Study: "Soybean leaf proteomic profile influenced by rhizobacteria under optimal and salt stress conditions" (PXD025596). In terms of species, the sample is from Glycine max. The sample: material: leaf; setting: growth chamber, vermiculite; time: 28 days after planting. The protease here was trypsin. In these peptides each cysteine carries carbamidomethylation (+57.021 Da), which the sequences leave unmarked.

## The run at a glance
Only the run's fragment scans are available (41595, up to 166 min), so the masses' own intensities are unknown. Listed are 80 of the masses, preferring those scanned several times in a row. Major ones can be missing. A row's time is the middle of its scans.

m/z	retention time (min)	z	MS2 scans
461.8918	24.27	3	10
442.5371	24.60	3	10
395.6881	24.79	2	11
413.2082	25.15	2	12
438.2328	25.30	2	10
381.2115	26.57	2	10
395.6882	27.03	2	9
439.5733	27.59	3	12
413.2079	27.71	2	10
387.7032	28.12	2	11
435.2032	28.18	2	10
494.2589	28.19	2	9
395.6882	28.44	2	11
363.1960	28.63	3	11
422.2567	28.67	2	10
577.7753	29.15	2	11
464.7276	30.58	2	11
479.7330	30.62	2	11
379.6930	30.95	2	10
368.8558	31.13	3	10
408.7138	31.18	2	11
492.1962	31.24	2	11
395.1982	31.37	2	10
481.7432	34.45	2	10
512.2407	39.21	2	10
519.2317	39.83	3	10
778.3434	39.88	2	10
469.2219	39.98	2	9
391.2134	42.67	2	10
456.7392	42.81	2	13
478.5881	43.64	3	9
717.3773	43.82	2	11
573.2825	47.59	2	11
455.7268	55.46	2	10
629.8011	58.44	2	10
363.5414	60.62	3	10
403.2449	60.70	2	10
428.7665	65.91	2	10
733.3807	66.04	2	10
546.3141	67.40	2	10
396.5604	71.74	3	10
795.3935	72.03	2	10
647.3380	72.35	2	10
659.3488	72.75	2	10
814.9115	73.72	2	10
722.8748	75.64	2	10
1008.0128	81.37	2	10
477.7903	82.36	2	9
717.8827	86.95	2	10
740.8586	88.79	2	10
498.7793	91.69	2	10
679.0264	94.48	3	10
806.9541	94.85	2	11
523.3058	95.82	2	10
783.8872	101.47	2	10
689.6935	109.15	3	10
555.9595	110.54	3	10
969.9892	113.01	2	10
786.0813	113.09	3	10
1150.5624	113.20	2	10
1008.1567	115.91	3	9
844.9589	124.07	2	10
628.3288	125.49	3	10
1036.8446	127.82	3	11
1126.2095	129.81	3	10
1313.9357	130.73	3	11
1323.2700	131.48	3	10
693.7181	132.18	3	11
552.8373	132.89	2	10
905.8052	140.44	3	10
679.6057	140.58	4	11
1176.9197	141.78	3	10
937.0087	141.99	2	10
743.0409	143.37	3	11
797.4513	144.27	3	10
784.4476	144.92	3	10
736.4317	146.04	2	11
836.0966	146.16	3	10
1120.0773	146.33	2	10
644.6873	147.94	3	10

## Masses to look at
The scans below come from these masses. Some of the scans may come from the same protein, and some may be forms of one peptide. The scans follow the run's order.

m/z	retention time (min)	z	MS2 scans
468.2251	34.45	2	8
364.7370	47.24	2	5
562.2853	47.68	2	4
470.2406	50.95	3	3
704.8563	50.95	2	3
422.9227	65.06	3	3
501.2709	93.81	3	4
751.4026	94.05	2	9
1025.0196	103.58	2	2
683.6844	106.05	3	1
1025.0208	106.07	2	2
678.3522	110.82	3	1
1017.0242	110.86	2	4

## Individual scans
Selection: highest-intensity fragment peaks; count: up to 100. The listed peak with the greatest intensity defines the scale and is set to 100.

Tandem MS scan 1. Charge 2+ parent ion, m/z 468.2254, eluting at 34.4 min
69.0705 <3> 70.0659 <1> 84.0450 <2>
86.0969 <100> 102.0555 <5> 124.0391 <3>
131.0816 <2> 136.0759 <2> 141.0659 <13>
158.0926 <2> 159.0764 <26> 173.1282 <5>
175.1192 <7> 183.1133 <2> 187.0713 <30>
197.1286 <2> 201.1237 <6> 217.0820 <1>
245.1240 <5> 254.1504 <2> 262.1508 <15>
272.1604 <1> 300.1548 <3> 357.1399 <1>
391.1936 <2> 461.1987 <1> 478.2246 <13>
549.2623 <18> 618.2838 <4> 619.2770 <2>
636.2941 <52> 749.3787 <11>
Sequences that fit: {"GEISASESR": "very strong, 99%"}
Peak identities: {"84.0450": "immonium E-H2O", "86.0969": "immonium L/I", "102.0555": "immonium E", "158.0926": "y1-NH3", "159.0764": "a2", "173.1282": "internal-IS-CO", "175.1192": "y1", "183.1133": "internal-IS-H2O", "187.0713": "b2", "201.1237": "internal-IS", "217.0820": "internal-SE", "245.1240": "y2-NH3", "262.1508": "y2", "272.1604": "a3", "300.1548": "b3", "391.1936": "y3", "461.1987": "y4-NH3", "478.2246": "y4", "549.2623": "y5", "618.2838": "y6-H2O", "636.2941": "y6", "749.3787": "y7"}

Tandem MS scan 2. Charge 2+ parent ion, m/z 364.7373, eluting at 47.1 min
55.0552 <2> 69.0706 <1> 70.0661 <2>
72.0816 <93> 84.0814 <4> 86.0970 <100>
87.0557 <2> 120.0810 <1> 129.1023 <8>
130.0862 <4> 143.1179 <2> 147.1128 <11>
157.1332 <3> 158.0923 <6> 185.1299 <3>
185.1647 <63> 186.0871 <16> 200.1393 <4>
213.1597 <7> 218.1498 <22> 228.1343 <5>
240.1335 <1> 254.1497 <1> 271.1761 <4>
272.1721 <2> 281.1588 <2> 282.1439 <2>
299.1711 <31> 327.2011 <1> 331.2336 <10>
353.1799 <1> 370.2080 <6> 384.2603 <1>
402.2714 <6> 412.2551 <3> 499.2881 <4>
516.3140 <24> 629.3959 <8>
Sequences that fit: {"VINALAK": "strong, 95%"}
Peak identities: {"72.0816": "immonium V", "84.0814": "immonium K-NH3", "86.0970": "immonium L/I", "87.0557": "immonium N", "129.1023": "y1-H2O", "130.0862": "y1-NH3", "147.1128": "y1", "157.1332": "internal-AL-CO", "158.0923": "internal-NA-CO", "185.1299": "internal-AL", "185.1647": "a2", "186.0871": "internal-NA", "200.1393": "y2-H2O", "213.1597": "b2", "218.1498": "y2", "228.1343": "internal-IN", "299.1711": "internal-INA", "327.2011": "b3", "331.2336": "y3", "370.2080": "internal-NALA", "384.2603": "y4-H2O", "402.2714": "y4", "412.2551": "internal-INAL", "499.2881": "y5-NH3", "516.3140": "y5", "629.3959": "y6"}

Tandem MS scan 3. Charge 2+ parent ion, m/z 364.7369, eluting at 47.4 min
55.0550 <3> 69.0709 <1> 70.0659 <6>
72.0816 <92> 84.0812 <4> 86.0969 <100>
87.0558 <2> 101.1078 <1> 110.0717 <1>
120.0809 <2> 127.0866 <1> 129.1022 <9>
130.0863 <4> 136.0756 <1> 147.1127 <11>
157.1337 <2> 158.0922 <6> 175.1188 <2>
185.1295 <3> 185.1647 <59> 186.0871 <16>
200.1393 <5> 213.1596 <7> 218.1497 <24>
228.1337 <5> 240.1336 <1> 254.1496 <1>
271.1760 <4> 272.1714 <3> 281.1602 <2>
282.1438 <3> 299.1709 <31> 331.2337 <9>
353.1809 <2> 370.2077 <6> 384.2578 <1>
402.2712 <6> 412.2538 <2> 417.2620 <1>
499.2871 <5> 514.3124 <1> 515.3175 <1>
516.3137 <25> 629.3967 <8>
The same precursor as scan 2 and at about the same time. Recurring here: that scan's b2, y1, y2, y3, y4, y5 and y6.
Sequences that fit: {"VINALAK": "strong, 95%"}
Peak identities: {"72.0816": "immonium V", "84.0812": "immonium K-NH3", "86.0969": "immonium L/I", "87.0558": "immonium N", "101.1078": "immonium K", "129.1022": "y1-H2O", "130.0863": "y1-NH3", "147.1127": "y1", "157.1337": "internal-AL-CO", "158.0922": "internal-NA-CO", "185.1295": "internal-AL", "185.1647": "a2", "186.0871": "internal-NA", "200.1393": "y2-H2O", "213.1596": "b2", "218.1497": "y2", "228.1337": "internal-IN", "299.1709": "internal-INA", "331.2337": "y3", "370.2077": "internal-NALA", "384.2578": "y4-H2O", "402.2712": "y4", "412.2538": "internal-INAL", "499.2871": "y5-NH3", "516.3137": "y5", "629.3967": "y6"}

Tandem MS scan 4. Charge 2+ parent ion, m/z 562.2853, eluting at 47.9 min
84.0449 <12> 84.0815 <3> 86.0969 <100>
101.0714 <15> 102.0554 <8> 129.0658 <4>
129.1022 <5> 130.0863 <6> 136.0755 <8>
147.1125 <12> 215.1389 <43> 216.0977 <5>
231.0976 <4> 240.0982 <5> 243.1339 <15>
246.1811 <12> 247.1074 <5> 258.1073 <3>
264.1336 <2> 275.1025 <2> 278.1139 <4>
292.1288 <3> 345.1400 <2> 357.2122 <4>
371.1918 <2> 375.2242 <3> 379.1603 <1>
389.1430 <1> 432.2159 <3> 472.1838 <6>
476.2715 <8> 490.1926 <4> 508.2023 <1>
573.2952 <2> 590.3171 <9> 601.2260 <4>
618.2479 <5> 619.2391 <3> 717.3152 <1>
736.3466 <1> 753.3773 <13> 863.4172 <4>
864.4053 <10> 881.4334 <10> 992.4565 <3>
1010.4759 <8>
Sequences that fit: {"IEQYNTEVK": "very strong, 99%"}
Peak identities: {"84.0449": "immonium E-H2O", "84.0815": "immonium K-NH3", "86.0969": "immonium L/I", "101.0714": "immonium Q", "102.0554": "immonium E", "129.1022": "y1-H2O", "130.0863": "y1-NH3", "136.0755": "immonium Y", "147.1125": "y1", "215.1389": "a2", "216.0977": "internal-NT", "231.0976": "internal-TE", "240.0982": "internal-EQ-H2O", "243.1339": "b2", "246.1811": "y2", "258.1073": "internal-EQ", "264.1336": "internal-QY-CO", "278.1139": "internal-YN", "292.1288": "internal-QY", "345.1400": "internal-NTE", "357.2122": "y3-H2O", "371.1918": "b3", "375.2242": "y3", "379.1603": "internal-YNT", "432.2159": "y7-H2O^2", "476.2715": "y4", "508.2023": "internal-YNTE", "590.3171": "y5", "736.3466": "y6-NH3", "753.3773": "y6", "863.4172": "y7-H2O", "864.4053": "y7-NH3", "881.4334": "y7", "1010.4759": "y8"}

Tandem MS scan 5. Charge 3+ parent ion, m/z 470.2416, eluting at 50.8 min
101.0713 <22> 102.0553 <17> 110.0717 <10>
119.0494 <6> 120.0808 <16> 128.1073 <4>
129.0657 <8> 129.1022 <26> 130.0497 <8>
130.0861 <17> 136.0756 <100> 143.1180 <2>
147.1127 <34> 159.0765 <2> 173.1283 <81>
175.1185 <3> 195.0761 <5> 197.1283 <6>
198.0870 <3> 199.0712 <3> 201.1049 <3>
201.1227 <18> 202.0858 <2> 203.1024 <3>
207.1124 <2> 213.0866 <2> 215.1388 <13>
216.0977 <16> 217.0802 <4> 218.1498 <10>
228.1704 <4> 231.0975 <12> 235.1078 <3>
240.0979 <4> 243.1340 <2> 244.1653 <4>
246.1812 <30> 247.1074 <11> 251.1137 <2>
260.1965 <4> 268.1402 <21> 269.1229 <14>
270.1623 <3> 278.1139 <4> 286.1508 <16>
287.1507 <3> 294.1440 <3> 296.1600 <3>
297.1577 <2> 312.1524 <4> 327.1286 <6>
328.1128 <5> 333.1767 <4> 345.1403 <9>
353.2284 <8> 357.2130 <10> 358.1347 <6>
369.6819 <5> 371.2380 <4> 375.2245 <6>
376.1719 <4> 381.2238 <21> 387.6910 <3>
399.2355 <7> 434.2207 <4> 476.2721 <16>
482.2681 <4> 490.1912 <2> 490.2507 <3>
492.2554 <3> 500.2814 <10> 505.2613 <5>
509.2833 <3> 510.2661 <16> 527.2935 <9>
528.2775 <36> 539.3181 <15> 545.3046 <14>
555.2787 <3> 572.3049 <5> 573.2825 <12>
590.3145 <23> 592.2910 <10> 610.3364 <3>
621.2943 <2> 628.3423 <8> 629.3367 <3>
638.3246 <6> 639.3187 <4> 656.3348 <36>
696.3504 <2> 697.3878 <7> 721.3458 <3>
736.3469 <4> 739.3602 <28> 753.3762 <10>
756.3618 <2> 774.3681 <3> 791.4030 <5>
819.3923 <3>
Relative to scan 4, this peptide measures about 285.15 Da heavier. The peaks in common include scan 4's y1, y2, y3, y4, y5 and y6. Shifted by that mass: scan 4's b2 to 528.2775 (b4 here), b3 to 656.3348 (b5 here).
Sequences that fit: {"ERIEQYNTEVK": "very strong, 99%"}
Peak identities: {"101.0713": "immonium Q", "102.0553": "a1", "129.1022": "y1-H2O", "130.0861": "y1-NH3", "136.0756": "immonium Y", "147.1127": "y1", "198.0870": "internal-NT-H2O", "203.1024": "internal-TE-CO", "213.0866": "internal-TE-H2O", "215.1388": "internal-IE-CO", "216.0977": "internal-NT", "228.1704": "y2-H2O", "231.0975": "internal-TE", "243.1340": "internal-IE", "246.1812": "y2", "268.1402": "b2-H2O", "269.1229": "b2-NH3", "278.1139": "internal-YN", "286.1508": "b2", "287.1507": "y5-NH3^2", "327.1286": "internal-NTE-H2O", "345.1403": "internal-NTE", "357.2130": "y3-H2O", "371.2380": "a3", "375.2245": "y3", "381.2238": "b3-H2O", "399.2355": "b3", "476.2721": "y4", "500.2814": "a4", "510.2661": "b4-H2O", "527.2935": "internal-RIEQ", "528.2775": "b4", "572.3049": "y5-H2O", "573.2825": "y5-NH3", "590.3145": "y5", "628.3423": "a5", "638.3246": "b5-H2O", "656.3348": "b5", "736.3469": "y6-NH3", "753.3762": "y6", "791.4030": "a6", "819.3923": "b6"}

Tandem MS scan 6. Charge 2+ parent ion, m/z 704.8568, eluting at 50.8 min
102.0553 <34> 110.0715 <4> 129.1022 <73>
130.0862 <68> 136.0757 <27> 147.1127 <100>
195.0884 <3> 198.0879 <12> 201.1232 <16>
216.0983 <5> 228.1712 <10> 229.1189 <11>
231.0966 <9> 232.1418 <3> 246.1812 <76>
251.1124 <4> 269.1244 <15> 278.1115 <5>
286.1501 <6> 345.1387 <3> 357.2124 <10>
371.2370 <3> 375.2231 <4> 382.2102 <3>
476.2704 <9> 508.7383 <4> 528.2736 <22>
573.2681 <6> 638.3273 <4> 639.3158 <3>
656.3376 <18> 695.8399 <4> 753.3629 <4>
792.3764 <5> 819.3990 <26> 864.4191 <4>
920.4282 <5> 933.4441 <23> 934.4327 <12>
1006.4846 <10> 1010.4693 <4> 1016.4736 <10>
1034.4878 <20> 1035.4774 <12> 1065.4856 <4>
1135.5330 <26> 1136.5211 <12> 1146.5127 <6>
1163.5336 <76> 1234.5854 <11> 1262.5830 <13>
Same neutral mass as scan 5, at another charge and at about the same time. The peaks in common include scan 5's b2, b4, b5, b6, y1, y2, y3 and y4.
Sequences that fit: {"ERIEQYNTEVK": "very strong, 99%"}
Peak identities: {"102.0553": "a1", "129.1022": "y1-H2O", "130.0862": "y1-NH3", "136.0757": "immonium Y", "147.1127": "y1", "198.0879": "internal-NT-H2O", "201.1232": "internal-EV-CO", "216.0983": "internal-NT", "228.1712": "y2-H2O", "229.1189": "internal-EV", "231.0966": "internal-TE", "246.1812": "y2", "269.1244": "b2-NH3", "278.1115": "internal-YN", "286.1501": "b2", "345.1387": "internal-NTE", "357.2124": "y3-H2O", "371.2370": "a3", "375.2231": "y3", "382.2102": "b3-NH3", "476.2704": "y4", "508.7383": "b8-H2O^2", "528.2736": "b4", "573.2681": "b9-H2O^2", "638.3273": "b5-H2O", "639.3158": "b5-NH3", "656.3376": "b5", "695.8399": "prec-H2O^2", "819.3990": "b6", "864.4191": "y7-NH3", "933.4441": "b7", "1010.4693": "y8", "1016.4736": "b8-H2O", "1034.4878": "b8", "1135.5330": "a9", "1146.5127": "b9-NH3", "1163.5336": "b9", "1262.5830": "b10"}

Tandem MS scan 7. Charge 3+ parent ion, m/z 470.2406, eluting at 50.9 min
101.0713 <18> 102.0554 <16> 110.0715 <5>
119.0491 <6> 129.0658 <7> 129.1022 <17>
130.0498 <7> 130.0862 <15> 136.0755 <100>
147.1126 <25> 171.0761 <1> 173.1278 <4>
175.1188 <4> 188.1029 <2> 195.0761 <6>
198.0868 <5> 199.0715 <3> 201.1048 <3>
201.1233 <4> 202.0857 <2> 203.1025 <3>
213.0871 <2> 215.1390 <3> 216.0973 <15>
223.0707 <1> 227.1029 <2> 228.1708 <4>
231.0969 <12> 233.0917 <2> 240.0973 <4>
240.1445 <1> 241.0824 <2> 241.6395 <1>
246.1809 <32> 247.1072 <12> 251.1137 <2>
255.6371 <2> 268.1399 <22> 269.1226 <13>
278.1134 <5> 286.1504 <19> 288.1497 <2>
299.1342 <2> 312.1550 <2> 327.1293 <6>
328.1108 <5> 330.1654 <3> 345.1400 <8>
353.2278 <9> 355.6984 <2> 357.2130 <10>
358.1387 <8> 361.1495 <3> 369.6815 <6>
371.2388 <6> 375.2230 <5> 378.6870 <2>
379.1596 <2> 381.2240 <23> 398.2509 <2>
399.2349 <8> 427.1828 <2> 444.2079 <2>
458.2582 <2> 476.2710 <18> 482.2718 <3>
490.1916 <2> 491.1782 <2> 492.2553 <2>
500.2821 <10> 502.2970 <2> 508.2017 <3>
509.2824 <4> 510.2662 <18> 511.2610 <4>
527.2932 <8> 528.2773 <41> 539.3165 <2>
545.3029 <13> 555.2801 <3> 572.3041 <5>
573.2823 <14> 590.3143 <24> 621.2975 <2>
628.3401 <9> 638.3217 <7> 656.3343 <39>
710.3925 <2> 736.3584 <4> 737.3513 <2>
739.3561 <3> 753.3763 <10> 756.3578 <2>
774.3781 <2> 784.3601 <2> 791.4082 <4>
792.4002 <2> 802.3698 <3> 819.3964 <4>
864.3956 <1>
The same neutral mass as scan 6, at another charge and at about the same time. The peaks in common include scan 6's b2, b4, b5, b6, y1, y2, y3 and y4.
Sequences that fit: {"ERIEQYNTEVK": "very strong, 99%"}
Peak identities: {"101.0713": "immonium Q", "102.0554": "a1", "129.1022": "y1-H2O", "130.0862": "y1-NH3", "136.0755": "immonium Y", "147.1126": "y1", "188.1029": "internal-NT-CO", "198.0868": "internal-NT-H2O", "203.1025": "internal-TE-CO", "213.0871": "internal-TE-H2O", "216.0973": "internal-NT", "228.1708": "y2-H2O", "231.0969": "internal-TE", "246.1809": "y2", "255.6371": "b4-H2O^2", "268.1399": "b2-H2O", "269.1226": "b2-NH3", "278.1134": "internal-YN", "286.1504": "b2", "312.1550": "internal-TEV-H2O", "327.1293": "internal-NTE-H2O", "330.1654": "internal-TEV", "345.1400": "internal-NTE", "357.2130": "y3-H2O", "361.1495": "internal-YNT-H2O", "371.2388": "a3", "375.2230": "y3", "379.1596": "internal-YNT", "381.2240": "b3-H2O", "399.2349": "b3", "444.2079": "internal-NTEV", "458.2582": "y4-H2O", "476.2710": "y4", "500.2821": "a4", "508.2017": "internal-YNTE", "510.2662": "b4-H2O", "527.2932": "internal-RIEQ", "528.2773": "b4", "572.3041": "y5-H2O", "573.2823": "y5-NH3", "590.3143": "y5", "628.3401": "a5", "638.3217": "b5-H2O", "656.3343": "b5", "753.3763": "y6", "791.4082": "a6", "802.3698": "b6-NH3", "819.3964": "b6"}

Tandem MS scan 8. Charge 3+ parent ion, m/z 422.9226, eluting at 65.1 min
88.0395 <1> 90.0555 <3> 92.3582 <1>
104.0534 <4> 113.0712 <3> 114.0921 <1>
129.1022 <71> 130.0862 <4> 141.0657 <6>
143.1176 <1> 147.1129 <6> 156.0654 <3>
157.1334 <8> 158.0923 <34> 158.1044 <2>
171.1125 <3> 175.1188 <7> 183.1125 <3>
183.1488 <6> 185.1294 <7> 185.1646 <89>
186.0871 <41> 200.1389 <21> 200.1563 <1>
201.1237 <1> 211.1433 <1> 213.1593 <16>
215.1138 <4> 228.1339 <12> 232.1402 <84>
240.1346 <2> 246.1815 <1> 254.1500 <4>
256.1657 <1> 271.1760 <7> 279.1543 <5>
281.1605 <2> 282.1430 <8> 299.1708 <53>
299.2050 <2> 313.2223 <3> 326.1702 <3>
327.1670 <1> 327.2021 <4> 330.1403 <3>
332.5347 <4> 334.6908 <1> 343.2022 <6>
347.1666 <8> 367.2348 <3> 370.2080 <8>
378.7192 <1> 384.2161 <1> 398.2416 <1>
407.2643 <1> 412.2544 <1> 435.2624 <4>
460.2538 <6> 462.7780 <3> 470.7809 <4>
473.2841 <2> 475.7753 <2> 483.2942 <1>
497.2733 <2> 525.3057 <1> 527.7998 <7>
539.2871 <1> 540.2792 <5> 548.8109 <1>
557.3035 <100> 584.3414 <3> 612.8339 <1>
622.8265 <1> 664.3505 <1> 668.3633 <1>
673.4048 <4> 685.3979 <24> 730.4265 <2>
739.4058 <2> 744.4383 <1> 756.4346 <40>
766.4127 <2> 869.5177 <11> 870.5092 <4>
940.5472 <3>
Relative to scan 2, this peptide measures about 538.29 Da heavier. Recurring here: scan 2's b2 and b3. Shifted by that mass: scan 2's y1 to 685.3979 (y6 here), y2 to 756.4346 (y7 here), y3 to 869.5177 (y8 here), y4 to 940.5472 (y9 here).
Sequences that fit: {"VINALAKPIDGR": "very strong, 99%"}
Peak identities: {"88.0395": "immonium D", "157.1334": "internal-AL-CO", "158.0923": "y1-NH3", "175.1188": "y1", "183.1488": "internal-PI-CO", "185.1294": "internal-AL", "185.1646": "a2", "186.0871": "internal-NA", "200.1389": "internal-AK", "211.1433": "internal-PI", "213.1593": "b2", "215.1138": "y2-NH3", "228.1339": "internal-IN", "232.1402": "y2", "256.1657": "internal-ALA", "279.1543": "y5^2", "299.1708": "internal-INA", "299.2050": "a3", "313.2223": "internal-LAK", "326.1702": "internal-PID", "327.2021": "b3", "330.1403": "y3-NH3", "334.6908": "y6-NH3^2", "343.2022": "y6^2", "347.1666": "y3", "370.2080": "y7-NH3^2", "378.7192": "y7^2", "398.2416": "b4", "412.2544": "internal-INAL", "435.2624": "y8^2", "460.2538": "y4", "470.7809": "y9^2", "527.7998": "y10^2", "539.2871": "y5-H2O", "540.2792": "y5-NH3", "557.3035": "y5", "584.3414": "y11^2", "685.3979": "y6", "739.4058": "y7-NH3", "756.4346": "y7", "869.5177": "y8", "940.5472": "y9"}

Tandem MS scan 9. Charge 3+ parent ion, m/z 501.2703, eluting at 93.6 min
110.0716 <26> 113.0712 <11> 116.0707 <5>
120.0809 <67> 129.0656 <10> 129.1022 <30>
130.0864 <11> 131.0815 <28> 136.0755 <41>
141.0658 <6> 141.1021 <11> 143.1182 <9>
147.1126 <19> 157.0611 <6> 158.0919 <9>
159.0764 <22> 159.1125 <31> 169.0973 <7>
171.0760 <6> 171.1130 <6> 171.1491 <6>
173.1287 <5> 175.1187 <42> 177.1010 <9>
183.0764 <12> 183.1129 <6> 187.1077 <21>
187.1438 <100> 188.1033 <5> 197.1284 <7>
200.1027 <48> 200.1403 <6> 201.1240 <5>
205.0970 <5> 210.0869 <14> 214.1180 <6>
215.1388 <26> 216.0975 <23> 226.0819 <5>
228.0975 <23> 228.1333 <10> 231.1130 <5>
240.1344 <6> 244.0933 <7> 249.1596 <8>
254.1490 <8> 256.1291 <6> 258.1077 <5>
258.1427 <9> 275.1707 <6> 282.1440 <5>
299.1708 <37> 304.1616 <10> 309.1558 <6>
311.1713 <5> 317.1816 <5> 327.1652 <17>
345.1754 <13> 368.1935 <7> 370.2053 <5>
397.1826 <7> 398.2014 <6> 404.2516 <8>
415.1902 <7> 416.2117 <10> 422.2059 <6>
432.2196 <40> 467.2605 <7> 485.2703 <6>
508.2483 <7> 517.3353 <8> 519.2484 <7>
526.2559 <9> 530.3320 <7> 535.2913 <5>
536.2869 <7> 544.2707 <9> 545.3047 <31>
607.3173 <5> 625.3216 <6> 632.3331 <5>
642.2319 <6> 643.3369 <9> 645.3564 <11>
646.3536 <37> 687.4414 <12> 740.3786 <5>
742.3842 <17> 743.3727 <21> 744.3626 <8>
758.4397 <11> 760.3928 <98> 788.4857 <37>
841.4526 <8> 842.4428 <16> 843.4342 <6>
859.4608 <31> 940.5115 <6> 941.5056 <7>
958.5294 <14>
Sequences that fit: {"ASSVAQVVNTLQER": "very strong, 99%"}
Peak identities: {"131.0815": "a2", "141.0658": "b2-H2O", "158.0919": "y1-NH3", "159.0764": "b2", "175.1187": "y1", "228.0975": "b3-H2O", "240.1344": "internal-SVA-H2O", "258.1427": "internal-SVA", "299.1708": "internal-VAQ", "304.1616": "y2", "317.1816": "a4", "327.1652": "b4-H2O", "345.1754": "b4", "398.2014": "b5-H2O", "415.1902": "y3-NH3", "416.2117": "b5", "432.2196": "y3", "526.2559": "b6-H2O", "535.2913": "y9-NH3^2", "544.2707": "b6", "545.3047": "y4", "625.3216": "b7-H2O", "643.3369": "b7", "646.3536": "y5", "742.3842": "y6-H2O", "743.3727": "y6-NH3", "760.3928": "y6", "841.4526": "y7-H2O", "842.4428": "y7-NH3", "859.4608": "y7", "940.5115": "y8-H2O", "941.5056": "y8-NH3", "958.5294": "y8"}

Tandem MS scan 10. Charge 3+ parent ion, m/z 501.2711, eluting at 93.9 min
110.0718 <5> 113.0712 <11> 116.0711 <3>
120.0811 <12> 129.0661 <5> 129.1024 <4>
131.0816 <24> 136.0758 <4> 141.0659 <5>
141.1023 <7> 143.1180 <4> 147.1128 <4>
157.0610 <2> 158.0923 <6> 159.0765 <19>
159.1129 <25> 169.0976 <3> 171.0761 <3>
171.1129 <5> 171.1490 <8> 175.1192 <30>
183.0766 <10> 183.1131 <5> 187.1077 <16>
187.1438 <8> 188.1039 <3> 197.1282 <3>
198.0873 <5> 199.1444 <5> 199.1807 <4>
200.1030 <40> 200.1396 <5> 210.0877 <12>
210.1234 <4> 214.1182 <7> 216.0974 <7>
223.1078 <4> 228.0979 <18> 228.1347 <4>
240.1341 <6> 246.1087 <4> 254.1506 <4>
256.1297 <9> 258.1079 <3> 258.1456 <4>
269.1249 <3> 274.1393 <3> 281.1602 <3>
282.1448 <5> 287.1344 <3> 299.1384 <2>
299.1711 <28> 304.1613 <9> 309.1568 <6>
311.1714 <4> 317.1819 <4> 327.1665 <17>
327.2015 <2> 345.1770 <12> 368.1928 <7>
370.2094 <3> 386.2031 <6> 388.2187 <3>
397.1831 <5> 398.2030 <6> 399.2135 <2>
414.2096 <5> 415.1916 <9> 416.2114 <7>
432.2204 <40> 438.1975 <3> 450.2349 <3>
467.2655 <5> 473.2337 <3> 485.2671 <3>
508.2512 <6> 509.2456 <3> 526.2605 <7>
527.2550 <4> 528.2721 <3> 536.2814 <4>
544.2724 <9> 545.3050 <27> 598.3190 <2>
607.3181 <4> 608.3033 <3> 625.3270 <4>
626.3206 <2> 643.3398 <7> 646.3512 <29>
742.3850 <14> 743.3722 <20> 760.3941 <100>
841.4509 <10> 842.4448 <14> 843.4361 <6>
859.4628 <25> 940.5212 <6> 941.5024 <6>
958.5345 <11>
The same precursor as scan 9 and at about the same time. Shared peaks include that scan's y1, y2, y3, y4, y5, y6, y7 and y8.
Sequences that fit: {"ASSVAQVVNTLQER": "very strong, 99%"}
Peak identities: {"131.0816": "a2", "141.0659": "b2-H2O", "143.1180": "internal-VA-CO", "158.0923": "y1-NH3", "159.0765": "b2", "159.1129": "internal-SV-CO", "169.0976": "internal-SV-H2O", "171.1129": "internal-VA", "171.1490": "internal-VV-CO", "175.1192": "y1", "187.1077": "internal-SV", "188.1039": "internal-NT-CO", "198.0873": "internal-NT-H2O", "199.1444": "internal-VV", "200.1030": "internal-AQ", "200.1396": "internal-QV-CO", "214.1182": "internal-VN", "216.0974": "internal-NT", "228.0979": "b3-H2O", "228.1347": "internal-QV", "240.1341": "internal-SVA-H2O", "246.1087": "b3", "256.1297": "internal-SSV-H2O", "258.1079": "internal-QE", "258.1456": "internal-SVA", "274.1393": "internal-SSV", "287.1344": "y2-NH3", "299.1711": "internal-VAQ", "304.1613": "y2", "317.1819": "a4", "327.1665": "b4-H2O", "327.2015": "internal-QVV", "345.1770": "b4", "386.2031": "internal-SVAQ", "388.2187": "a5", "398.2030": "b5-H2O", "414.2096": "y3-H2O", "415.1916": "y3-NH3", "416.2114": "b5", "432.2204": "y3", "526.2605": "b6-H2O", "528.2721": "y4-NH3", "544.2724": "b6", "545.3050": "y4", "625.3270": "b7-H2O", "626.3206": "b7-NH3", "643.3398": "b7", "646.3512": "y5", "742.3850": "y6-H2O", "743.3722": "y6-NH3", "760.3941": "y6", "841.4509": "y7-H2O", "842.4448": "y7-NH3", "859.4628": "y7", "940.5212": "y8-H2O", "941.5024": "y8-NH3", "958.5345": "y8"}

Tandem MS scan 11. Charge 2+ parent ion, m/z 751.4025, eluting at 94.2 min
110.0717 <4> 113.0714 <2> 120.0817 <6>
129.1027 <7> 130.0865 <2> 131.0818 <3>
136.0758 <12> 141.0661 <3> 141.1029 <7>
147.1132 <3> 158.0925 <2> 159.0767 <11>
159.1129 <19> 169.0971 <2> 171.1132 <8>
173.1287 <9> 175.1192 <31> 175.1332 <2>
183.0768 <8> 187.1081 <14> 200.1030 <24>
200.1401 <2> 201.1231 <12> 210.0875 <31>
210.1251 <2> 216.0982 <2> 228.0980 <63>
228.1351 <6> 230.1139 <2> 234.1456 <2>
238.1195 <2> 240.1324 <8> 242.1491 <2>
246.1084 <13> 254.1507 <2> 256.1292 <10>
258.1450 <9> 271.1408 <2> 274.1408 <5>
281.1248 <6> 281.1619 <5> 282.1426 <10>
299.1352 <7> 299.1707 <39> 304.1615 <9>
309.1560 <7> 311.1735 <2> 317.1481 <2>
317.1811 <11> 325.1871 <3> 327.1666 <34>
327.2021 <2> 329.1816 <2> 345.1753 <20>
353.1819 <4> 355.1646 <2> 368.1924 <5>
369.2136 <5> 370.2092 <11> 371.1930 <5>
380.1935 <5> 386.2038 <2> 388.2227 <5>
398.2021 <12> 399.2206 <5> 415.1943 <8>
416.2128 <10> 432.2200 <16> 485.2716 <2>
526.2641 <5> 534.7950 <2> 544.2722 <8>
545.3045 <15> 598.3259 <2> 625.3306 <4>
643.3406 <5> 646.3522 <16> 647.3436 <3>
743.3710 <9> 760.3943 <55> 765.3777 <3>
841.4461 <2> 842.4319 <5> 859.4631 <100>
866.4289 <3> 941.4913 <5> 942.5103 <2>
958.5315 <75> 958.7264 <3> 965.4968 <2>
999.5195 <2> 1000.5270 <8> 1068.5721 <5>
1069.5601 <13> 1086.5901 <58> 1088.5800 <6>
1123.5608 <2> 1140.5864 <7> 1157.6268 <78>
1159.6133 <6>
Same neutral mass as scan 10, at another charge and at about the same time. Recurring here: that scan's y1, y2, y3, y4, y5, y6, y7 and y8.
Sequences that fit: {"ASSVAQVVNTLQER": "very strong, 99%"}
Peak identities: {"131.0818": "a2", "141.0661": "b2-H2O", "158.0925": "y1-NH3", "159.0767": "b2", "159.1129": "internal-SV-CO", "169.0971": "internal-SV-H2O", "171.1132": "internal-VA", "175.1192": "y1", "187.1081": "internal-SV", "200.1030": "internal-AQ", "200.1401": "internal-QV-CO", "216.0982": "internal-NT", "228.0980": "b3-H2O", "228.1351": "internal-QV", "240.1324": "internal-SVA-H2O", "242.1491": "internal-LQ", "246.1084": "b3", "256.1292": "internal-SSV-H2O", "258.1450": "internal-SVA", "274.1408": "internal-SSV", "299.1707": "internal-VAQ", "304.1615": "y2", "311.1735": "internal-NTL-H2O", "317.1811": "a4", "327.1666": "b4-H2O", "327.2021": "internal-QVV", "329.1816": "internal-NTL", "345.1753": "b4", "353.1819": "internal-LQE-H2O", "371.1930": "internal-LQE", "386.2038": "internal-SVAQ", "398.2021": "b5-H2O", "415.1943": "y3-NH3", "416.2128": "b5", "432.2200": "y3", "526.2641": "b6-H2O", "534.7950": "y9-H2O^2", "544.2722": "b6", "545.3045": "y4", "625.3306": "b7-H2O", "643.3406": "b7", "646.3522": "y5", "743.3710": "y6-NH3", "760.3943": "y6", "841.4461": "y7-H2O", "842.4319": "y7-NH3", "859.4631": "y7", "958.5315": "y8", "1068.5721": "y9-H2O", "1069.5601": "y9-NH3", "1086.5901": "y9", "1157.6268": "y10"}

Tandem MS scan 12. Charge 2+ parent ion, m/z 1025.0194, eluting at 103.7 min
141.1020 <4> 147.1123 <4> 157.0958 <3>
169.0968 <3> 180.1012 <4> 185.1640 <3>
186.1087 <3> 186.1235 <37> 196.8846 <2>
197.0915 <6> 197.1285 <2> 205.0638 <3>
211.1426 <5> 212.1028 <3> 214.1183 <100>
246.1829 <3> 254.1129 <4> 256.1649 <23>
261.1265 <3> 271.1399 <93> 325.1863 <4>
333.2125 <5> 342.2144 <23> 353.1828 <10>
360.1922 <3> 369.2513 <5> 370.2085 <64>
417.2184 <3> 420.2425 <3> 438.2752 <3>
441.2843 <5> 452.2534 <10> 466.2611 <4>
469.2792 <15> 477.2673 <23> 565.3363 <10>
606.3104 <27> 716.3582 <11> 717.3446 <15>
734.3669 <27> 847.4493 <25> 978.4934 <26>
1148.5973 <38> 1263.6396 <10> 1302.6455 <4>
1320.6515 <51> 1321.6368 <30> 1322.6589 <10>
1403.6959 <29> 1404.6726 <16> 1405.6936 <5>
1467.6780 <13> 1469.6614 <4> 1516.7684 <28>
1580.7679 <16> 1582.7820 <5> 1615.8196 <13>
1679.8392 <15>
Sequences that fit: {"NVGVVLM(+15.99)GDGLMIQEGSSVK": "very strong, 99%"}
Peak identities: {"147.1123": "y1", "157.0958": "internal-VG", "186.1235": "a2", "197.0915": "b2-NH3", "205.0638": "internal-M(+15.99)G", "214.1183": "b2", "246.1829": "y2", "254.1129": "b3-NH3", "256.1649": "internal-VGV", "261.1265": "internal-LM(+15.99)", "271.1399": "b3", "333.2125": "y3", "342.2144": "a4", "353.1828": "b4-NH3", "360.1922": "internal-VLM(+15.99)", "369.2513": "internal-GVVL", "370.2085": "b4", "417.2184": "internal-VLM(+15.99)G", "420.2425": "y4", "441.2843": "a5", "452.2534": "b5-NH3", "469.2792": "b5", "477.2673": "y5", "565.3363": "b6-NH3", "606.3104": "y6", "716.3582": "y7-H2O", "717.3446": "y7-NH3", "734.3669": "y7", "847.4493": "y8", "978.4934": "y9", "1148.5973": "y11", "1263.6396": "y12", "1302.6455": "y13-H2O", "1320.6515": "y13", "1467.6780": "y14", "1516.7684": "y15-CH4SO", "1580.7679": "y15", "1679.8392": "y16"}

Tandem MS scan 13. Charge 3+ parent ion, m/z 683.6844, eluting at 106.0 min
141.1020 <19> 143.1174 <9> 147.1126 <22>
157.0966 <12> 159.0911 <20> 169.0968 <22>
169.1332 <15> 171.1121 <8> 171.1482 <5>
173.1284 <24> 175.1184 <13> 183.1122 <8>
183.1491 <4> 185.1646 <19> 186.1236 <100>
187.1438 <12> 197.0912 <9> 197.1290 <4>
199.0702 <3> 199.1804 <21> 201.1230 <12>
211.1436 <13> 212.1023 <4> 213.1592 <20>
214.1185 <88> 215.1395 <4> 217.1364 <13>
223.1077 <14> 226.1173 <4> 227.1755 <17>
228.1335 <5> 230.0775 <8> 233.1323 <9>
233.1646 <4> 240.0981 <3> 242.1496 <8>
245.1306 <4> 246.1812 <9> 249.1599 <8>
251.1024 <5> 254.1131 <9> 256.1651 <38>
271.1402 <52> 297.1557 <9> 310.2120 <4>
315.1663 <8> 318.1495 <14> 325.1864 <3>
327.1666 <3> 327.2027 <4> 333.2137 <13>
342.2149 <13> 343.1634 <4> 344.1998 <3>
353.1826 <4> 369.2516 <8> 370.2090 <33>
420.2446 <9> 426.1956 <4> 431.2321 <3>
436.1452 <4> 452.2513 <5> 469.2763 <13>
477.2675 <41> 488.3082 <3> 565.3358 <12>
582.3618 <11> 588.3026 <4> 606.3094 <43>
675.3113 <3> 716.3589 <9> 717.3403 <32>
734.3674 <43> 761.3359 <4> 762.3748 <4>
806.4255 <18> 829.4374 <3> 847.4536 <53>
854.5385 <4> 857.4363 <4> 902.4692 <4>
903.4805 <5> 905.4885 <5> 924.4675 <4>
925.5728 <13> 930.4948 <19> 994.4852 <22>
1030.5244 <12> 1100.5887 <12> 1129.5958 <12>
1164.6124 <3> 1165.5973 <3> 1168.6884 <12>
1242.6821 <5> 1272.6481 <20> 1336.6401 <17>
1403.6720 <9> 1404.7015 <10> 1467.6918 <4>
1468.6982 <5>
The same neutral mass as scan 12, in a different charge state, but 2 min later. A modification may sit on another residue here, which would move the fragments between the two sites. The peaks in common include scan 12's y2, y3, y4, y5, y6, y7, y8 and y14.
Sequences that fit: {"NVGVVLMGDGLM(+15.99)IQEGSSVK": "very strong, 99%"}
Peak identities: {"143.1174": "internal-GL-CO", "147.1126": "y1", "157.0966": "internal-VG", "171.1121": "internal-GL", "185.1646": "internal-VL-CO", "186.1236": "a2", "197.0912": "b2-NH3", "213.1592": "internal-VL", "214.1185": "b2", "217.1364": "internal-LM-CO", "230.0775": "internal-GDG", "242.1496": "internal-IQ", "245.1306": "internal-LM", "246.1812": "y2", "254.1131": "b3-NH3", "256.1651": "internal-VGV", "271.1402": "b3", "318.1495": "internal-GLM(+15.99)", "333.2137": "y3", "342.2149": "a4", "343.1634": "internal-GDGL", "344.1998": "internal-VLM", "353.1826": "b4-NH3", "369.2516": "internal-GVVL", "370.2090": "b4", "420.2446": "y4", "431.2321": "internal-GLM(+15.99)I", "452.2513": "b5-NH3", "469.2763": "b5", "477.2675": "y5", "565.3358": "b6-NH3", "582.3618": "b6", "588.3026": "y6-H2O", "606.3094": "y6", "716.3589": "y7-H2O", "717.3403": "y7-NH3", "734.3674": "y7", "829.4374": "y8-H2O", "847.4536": "y8", "924.4675": "b10-H2O", "930.4948": "y9-CH4SO", "994.4852": "y9", "1100.5887": "y11-CH4SO", "1272.6481": "y13-CH4SO", "1336.6401": "y13", "1467.6918": "y14", "1468.6982": "y14+i"}

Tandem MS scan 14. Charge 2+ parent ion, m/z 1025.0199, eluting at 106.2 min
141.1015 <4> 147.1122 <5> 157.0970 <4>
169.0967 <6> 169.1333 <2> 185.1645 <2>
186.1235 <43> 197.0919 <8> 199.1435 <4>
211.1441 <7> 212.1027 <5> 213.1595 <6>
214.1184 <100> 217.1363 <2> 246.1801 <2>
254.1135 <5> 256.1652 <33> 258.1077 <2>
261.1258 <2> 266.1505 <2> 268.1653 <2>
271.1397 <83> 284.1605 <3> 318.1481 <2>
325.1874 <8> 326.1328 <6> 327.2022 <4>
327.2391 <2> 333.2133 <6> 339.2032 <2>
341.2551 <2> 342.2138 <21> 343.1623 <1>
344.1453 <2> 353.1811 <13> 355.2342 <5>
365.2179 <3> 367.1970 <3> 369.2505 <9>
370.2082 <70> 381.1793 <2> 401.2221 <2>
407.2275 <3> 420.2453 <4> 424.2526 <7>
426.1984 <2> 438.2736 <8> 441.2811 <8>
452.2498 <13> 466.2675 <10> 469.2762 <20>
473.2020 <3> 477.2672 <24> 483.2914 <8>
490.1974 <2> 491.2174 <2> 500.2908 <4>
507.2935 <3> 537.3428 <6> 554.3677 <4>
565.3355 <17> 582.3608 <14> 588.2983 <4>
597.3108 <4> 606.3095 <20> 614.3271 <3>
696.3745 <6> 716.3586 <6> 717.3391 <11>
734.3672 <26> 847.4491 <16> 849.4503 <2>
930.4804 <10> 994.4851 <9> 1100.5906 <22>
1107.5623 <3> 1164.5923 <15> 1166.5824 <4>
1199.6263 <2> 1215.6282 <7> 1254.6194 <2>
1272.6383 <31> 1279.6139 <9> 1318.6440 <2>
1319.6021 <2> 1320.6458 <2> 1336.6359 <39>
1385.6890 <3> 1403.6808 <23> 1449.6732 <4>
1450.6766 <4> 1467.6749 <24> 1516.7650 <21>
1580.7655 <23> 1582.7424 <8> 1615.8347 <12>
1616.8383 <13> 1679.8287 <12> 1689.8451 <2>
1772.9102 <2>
Same precursor as scan 12, but 2 min later. A modification may sit on another residue here, which would move the fragments between the two sites. The peaks in common include scan 12's y4, y5, y6, y7, y8, y14, y15 and y16.
Sequences that fit: {"NVGVVLMGDGLM(+15.99)IQEGSSVK": "very strong, 99%"}
Peak identities: {"147.1122": "y1", "157.0970": "internal-VG", "185.1645": "internal-VL-CO", "186.1235": "a2", "197.0919": "b2-NH3", "199.1435": "internal-VV", "213.1595": "internal-VL", "214.1184": "b2", "246.1801": "y2", "254.1135": "b3-NH3", "256.1652": "internal-VGV", "258.1077": "internal-QE", "261.1258": "internal-LM(+15.99)", "271.1397": "b3", "318.1481": "internal-GLM(+15.99)", "333.2133": "y3", "342.2138": "a4", "343.1623": "internal-GDGL", "353.1811": "b4-NH3", "355.2342": "internal-VGVV", "369.2505": "internal-GVVL", "370.2082": "b4", "401.2221": "internal-VLMG", "420.2453": "y4", "441.2811": "a5", "452.2498": "b5-NH3", "469.2762": "b5", "477.2672": "y5", "554.3677": "a6", "565.3355": "b6-NH3", "582.3608": "b6", "588.2983": "y6-H2O", "606.3095": "y6", "696.3745": "b7-NH3", "716.3586": "y7-H2O", "717.3391": "y7-NH3", "734.3672": "y7", "847.4491": "y8", "994.4851": "y9", "1100.5906": "y11-CH4SO", "1107.5623": "y10", "1164.5923": "y11", "1215.6282": "y12-CH4SO", "1272.6383": "y13-CH4SO", "1279.6139": "y12", "1319.6021": "y13-NH3", "1336.6359": "y13", "1403.6808": "y14-CH4SO", "1449.6732": "y14-H2O", "1450.6766": "y14-H2O+i", "1467.6749": "y14", "1516.7650": "y15-CH4SO", "1580.7655": "y15", "1615.8347": "y16-CH4SO", "1616.8383": "y16-CH4SO+i", "1679.8287": "y16"}

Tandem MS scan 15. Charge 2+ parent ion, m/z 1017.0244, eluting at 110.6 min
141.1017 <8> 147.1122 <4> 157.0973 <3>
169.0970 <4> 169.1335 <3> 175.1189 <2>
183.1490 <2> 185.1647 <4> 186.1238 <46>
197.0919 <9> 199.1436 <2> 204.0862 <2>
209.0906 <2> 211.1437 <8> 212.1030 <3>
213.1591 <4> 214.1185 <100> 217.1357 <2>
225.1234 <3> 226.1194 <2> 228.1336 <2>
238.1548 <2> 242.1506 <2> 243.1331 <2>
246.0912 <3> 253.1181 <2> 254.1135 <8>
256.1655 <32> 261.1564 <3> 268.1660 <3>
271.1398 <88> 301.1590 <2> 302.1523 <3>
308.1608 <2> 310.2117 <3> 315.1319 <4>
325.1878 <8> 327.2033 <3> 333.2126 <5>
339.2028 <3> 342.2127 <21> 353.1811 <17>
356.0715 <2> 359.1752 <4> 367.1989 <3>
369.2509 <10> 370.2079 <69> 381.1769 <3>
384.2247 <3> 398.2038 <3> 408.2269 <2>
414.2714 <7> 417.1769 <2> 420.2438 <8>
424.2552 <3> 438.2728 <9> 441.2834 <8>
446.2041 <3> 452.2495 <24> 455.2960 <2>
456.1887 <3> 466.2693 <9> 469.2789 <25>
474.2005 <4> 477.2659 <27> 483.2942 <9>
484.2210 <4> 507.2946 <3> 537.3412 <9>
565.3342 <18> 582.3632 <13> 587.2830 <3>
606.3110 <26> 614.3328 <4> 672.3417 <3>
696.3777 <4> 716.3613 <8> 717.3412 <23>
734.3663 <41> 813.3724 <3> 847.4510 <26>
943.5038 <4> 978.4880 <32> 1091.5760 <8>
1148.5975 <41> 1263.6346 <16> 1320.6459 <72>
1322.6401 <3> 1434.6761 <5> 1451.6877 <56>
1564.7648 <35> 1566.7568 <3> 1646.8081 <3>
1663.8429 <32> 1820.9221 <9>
Against scan 12, the neutral mass is about 15.99 Da lighter. The peaks in common include that scan's y5, y6, y7, y8, y9, y11, y12 and y13. Moved by the same mass: that scan's y14 to 1451.6877, y15 to 1564.7648, y16 to 1663.8429.
Sequences that fit: {"NVGVVLMGDGLMIQEGSSVK": "very strong, 99%"}
Peak identities: {"147.1122": "y1", "157.0973": "internal-VG", "185.1647": "internal-VL-CO", "186.1238": "a2", "197.0919": "b2-NH3", "199.1436": "internal-VV", "213.1591": "internal-VL", "214.1185": "b2", "242.1506": "internal-IQ", "254.1135": "b3-NH3", "256.1655": "internal-VGV", "271.1398": "b3", "302.1523": "internal-LMG", "315.1319": "internal-QEG", "333.2126": "y3", "342.2127": "a4", "353.1811": "b4-NH3", "369.2509": "internal-GVVL", "370.2079": "b4", "417.1769": "internal-LMGD", "420.2438": "y4", "441.2834": "a5", "452.2495": "b5-NH3", "469.2789": "b5", "477.2659": "y5", "565.3342": "b6-NH3", "582.3632": "b6", "606.3110": "y6", "696.3777": "b7-NH3", "716.3613": "y7-H2O", "717.3412": "y7-NH3", "734.3663": "y7", "847.4510": "y8", "978.4880": "y9", "1091.5760": "y10", "1148.5975": "y11", "1263.6346": "y12", "1320.6459": "y13", "1451.6877": "y14", "1564.7648": "y15", "1646.8081": "y16-NH3", "1663.8429": "y16"}

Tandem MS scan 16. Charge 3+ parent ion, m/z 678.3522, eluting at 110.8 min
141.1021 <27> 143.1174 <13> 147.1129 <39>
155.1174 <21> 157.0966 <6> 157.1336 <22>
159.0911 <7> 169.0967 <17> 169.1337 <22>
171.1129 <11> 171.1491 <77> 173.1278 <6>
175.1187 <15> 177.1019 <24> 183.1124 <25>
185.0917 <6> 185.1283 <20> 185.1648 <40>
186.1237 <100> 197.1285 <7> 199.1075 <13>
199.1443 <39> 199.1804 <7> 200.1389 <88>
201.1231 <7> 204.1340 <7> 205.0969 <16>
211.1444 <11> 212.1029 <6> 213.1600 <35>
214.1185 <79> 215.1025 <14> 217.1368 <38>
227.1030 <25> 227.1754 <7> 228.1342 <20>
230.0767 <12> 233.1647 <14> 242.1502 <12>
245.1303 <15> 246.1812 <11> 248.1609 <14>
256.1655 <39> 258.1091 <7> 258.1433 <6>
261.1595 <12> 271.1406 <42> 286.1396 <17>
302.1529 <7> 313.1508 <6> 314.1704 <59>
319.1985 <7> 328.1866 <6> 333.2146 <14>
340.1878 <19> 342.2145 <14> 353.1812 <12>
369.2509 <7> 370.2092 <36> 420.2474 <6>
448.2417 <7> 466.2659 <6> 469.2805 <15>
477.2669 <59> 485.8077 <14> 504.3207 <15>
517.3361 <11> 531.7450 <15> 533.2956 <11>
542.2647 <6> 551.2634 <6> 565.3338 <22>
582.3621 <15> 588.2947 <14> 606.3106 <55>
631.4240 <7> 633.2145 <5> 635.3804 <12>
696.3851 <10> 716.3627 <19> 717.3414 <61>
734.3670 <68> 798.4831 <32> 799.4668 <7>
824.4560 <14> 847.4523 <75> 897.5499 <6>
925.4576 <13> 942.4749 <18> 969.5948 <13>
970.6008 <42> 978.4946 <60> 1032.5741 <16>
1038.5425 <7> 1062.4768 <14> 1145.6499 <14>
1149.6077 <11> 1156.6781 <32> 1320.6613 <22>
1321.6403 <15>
The same neutral mass as scan 15, at another charge and at about the same time. Recurring here: that scan's y3, y4, y5, y6, y7, y8, y9 and y13.
Sequences that fit: {"NVGVVLMGDGLMIQEGSSVK": "very strong, 99%"}
Peak identities: {"143.1174": "internal-GL-CO", "147.1129": "y1", "157.0966": "internal-VG", "171.1129": "internal-GL", "171.1491": "internal-VV-CO", "185.1648": "internal-VL-CO", "186.1237": "a2", "199.1443": "internal-VV", "213.1600": "internal-VL", "214.1185": "b2", "217.1368": "internal-LM-CO", "230.0767": "internal-GDG", "242.1502": "internal-IQ", "245.1303": "internal-LM", "246.1812": "y2", "256.1655": "internal-VGV", "258.1091": "internal-QE", "271.1406": "b3", "286.1396": "internal-DGL", "302.1529": "internal-LMG", "333.2146": "y3", "342.2145": "a4", "353.1812": "b4-NH3", "369.2509": "internal-GVVL", "370.2092": "b4", "420.2474": "y4", "469.2805": "b5", "477.2669": "y5", "565.3338": "b6-NH3", "582.3621": "b6", "588.2947": "y6-H2O", "606.3106": "y6", "716.3627": "y7-H2O", "717.3414": "y7-NH3", "734.3670": "y7", "847.4523": "y8", "925.4576": "b10-NH3", "942.4749": "b10", "978.4946": "y9", "1038.5425": "b11-NH3", "1320.6613": "y13"}

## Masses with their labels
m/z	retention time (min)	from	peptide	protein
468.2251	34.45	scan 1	GEISASESR	atpA
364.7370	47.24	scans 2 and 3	VINALAK	atpA
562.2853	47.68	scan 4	IEQYNTEVK	atpA
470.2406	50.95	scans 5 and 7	ERIEQYNTEVK	atpA
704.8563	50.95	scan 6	ERIEQYNTEVK	atpA
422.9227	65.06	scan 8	VINALAKPIDGR	atpA
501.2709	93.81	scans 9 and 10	ASSVAQVVNTLQER	atpA
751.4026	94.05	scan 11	ASSVAQVVNTLQER	atpA
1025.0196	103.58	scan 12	NVGVVLM(+15.99)GDGLMIQEGSSVK	atpA
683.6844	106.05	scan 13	NVGVVLMGDGLM(+15.99)IQEGSSVK	atpA
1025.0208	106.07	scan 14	NVGVVLMGDGLM(+15.99)IQEGSSVK	atpA
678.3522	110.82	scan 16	NVGVVLMGDGLMIQEGSSVK	atpA
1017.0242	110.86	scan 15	NVGVVLMGDGLMIQEGSSVK	atpA

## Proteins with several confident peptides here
- Scans 1, 2, 3, 4, 5, 6, 7, 8, 9, 10, 11, 12, 13, 14, 15 and 16: 7 peptides of ATP synthase subunit alpha, chloroplastic (atpA, Q2PMS8). These scans cover residues 15-25, 71-90, 108-128 and 203-216 of its 510 residues.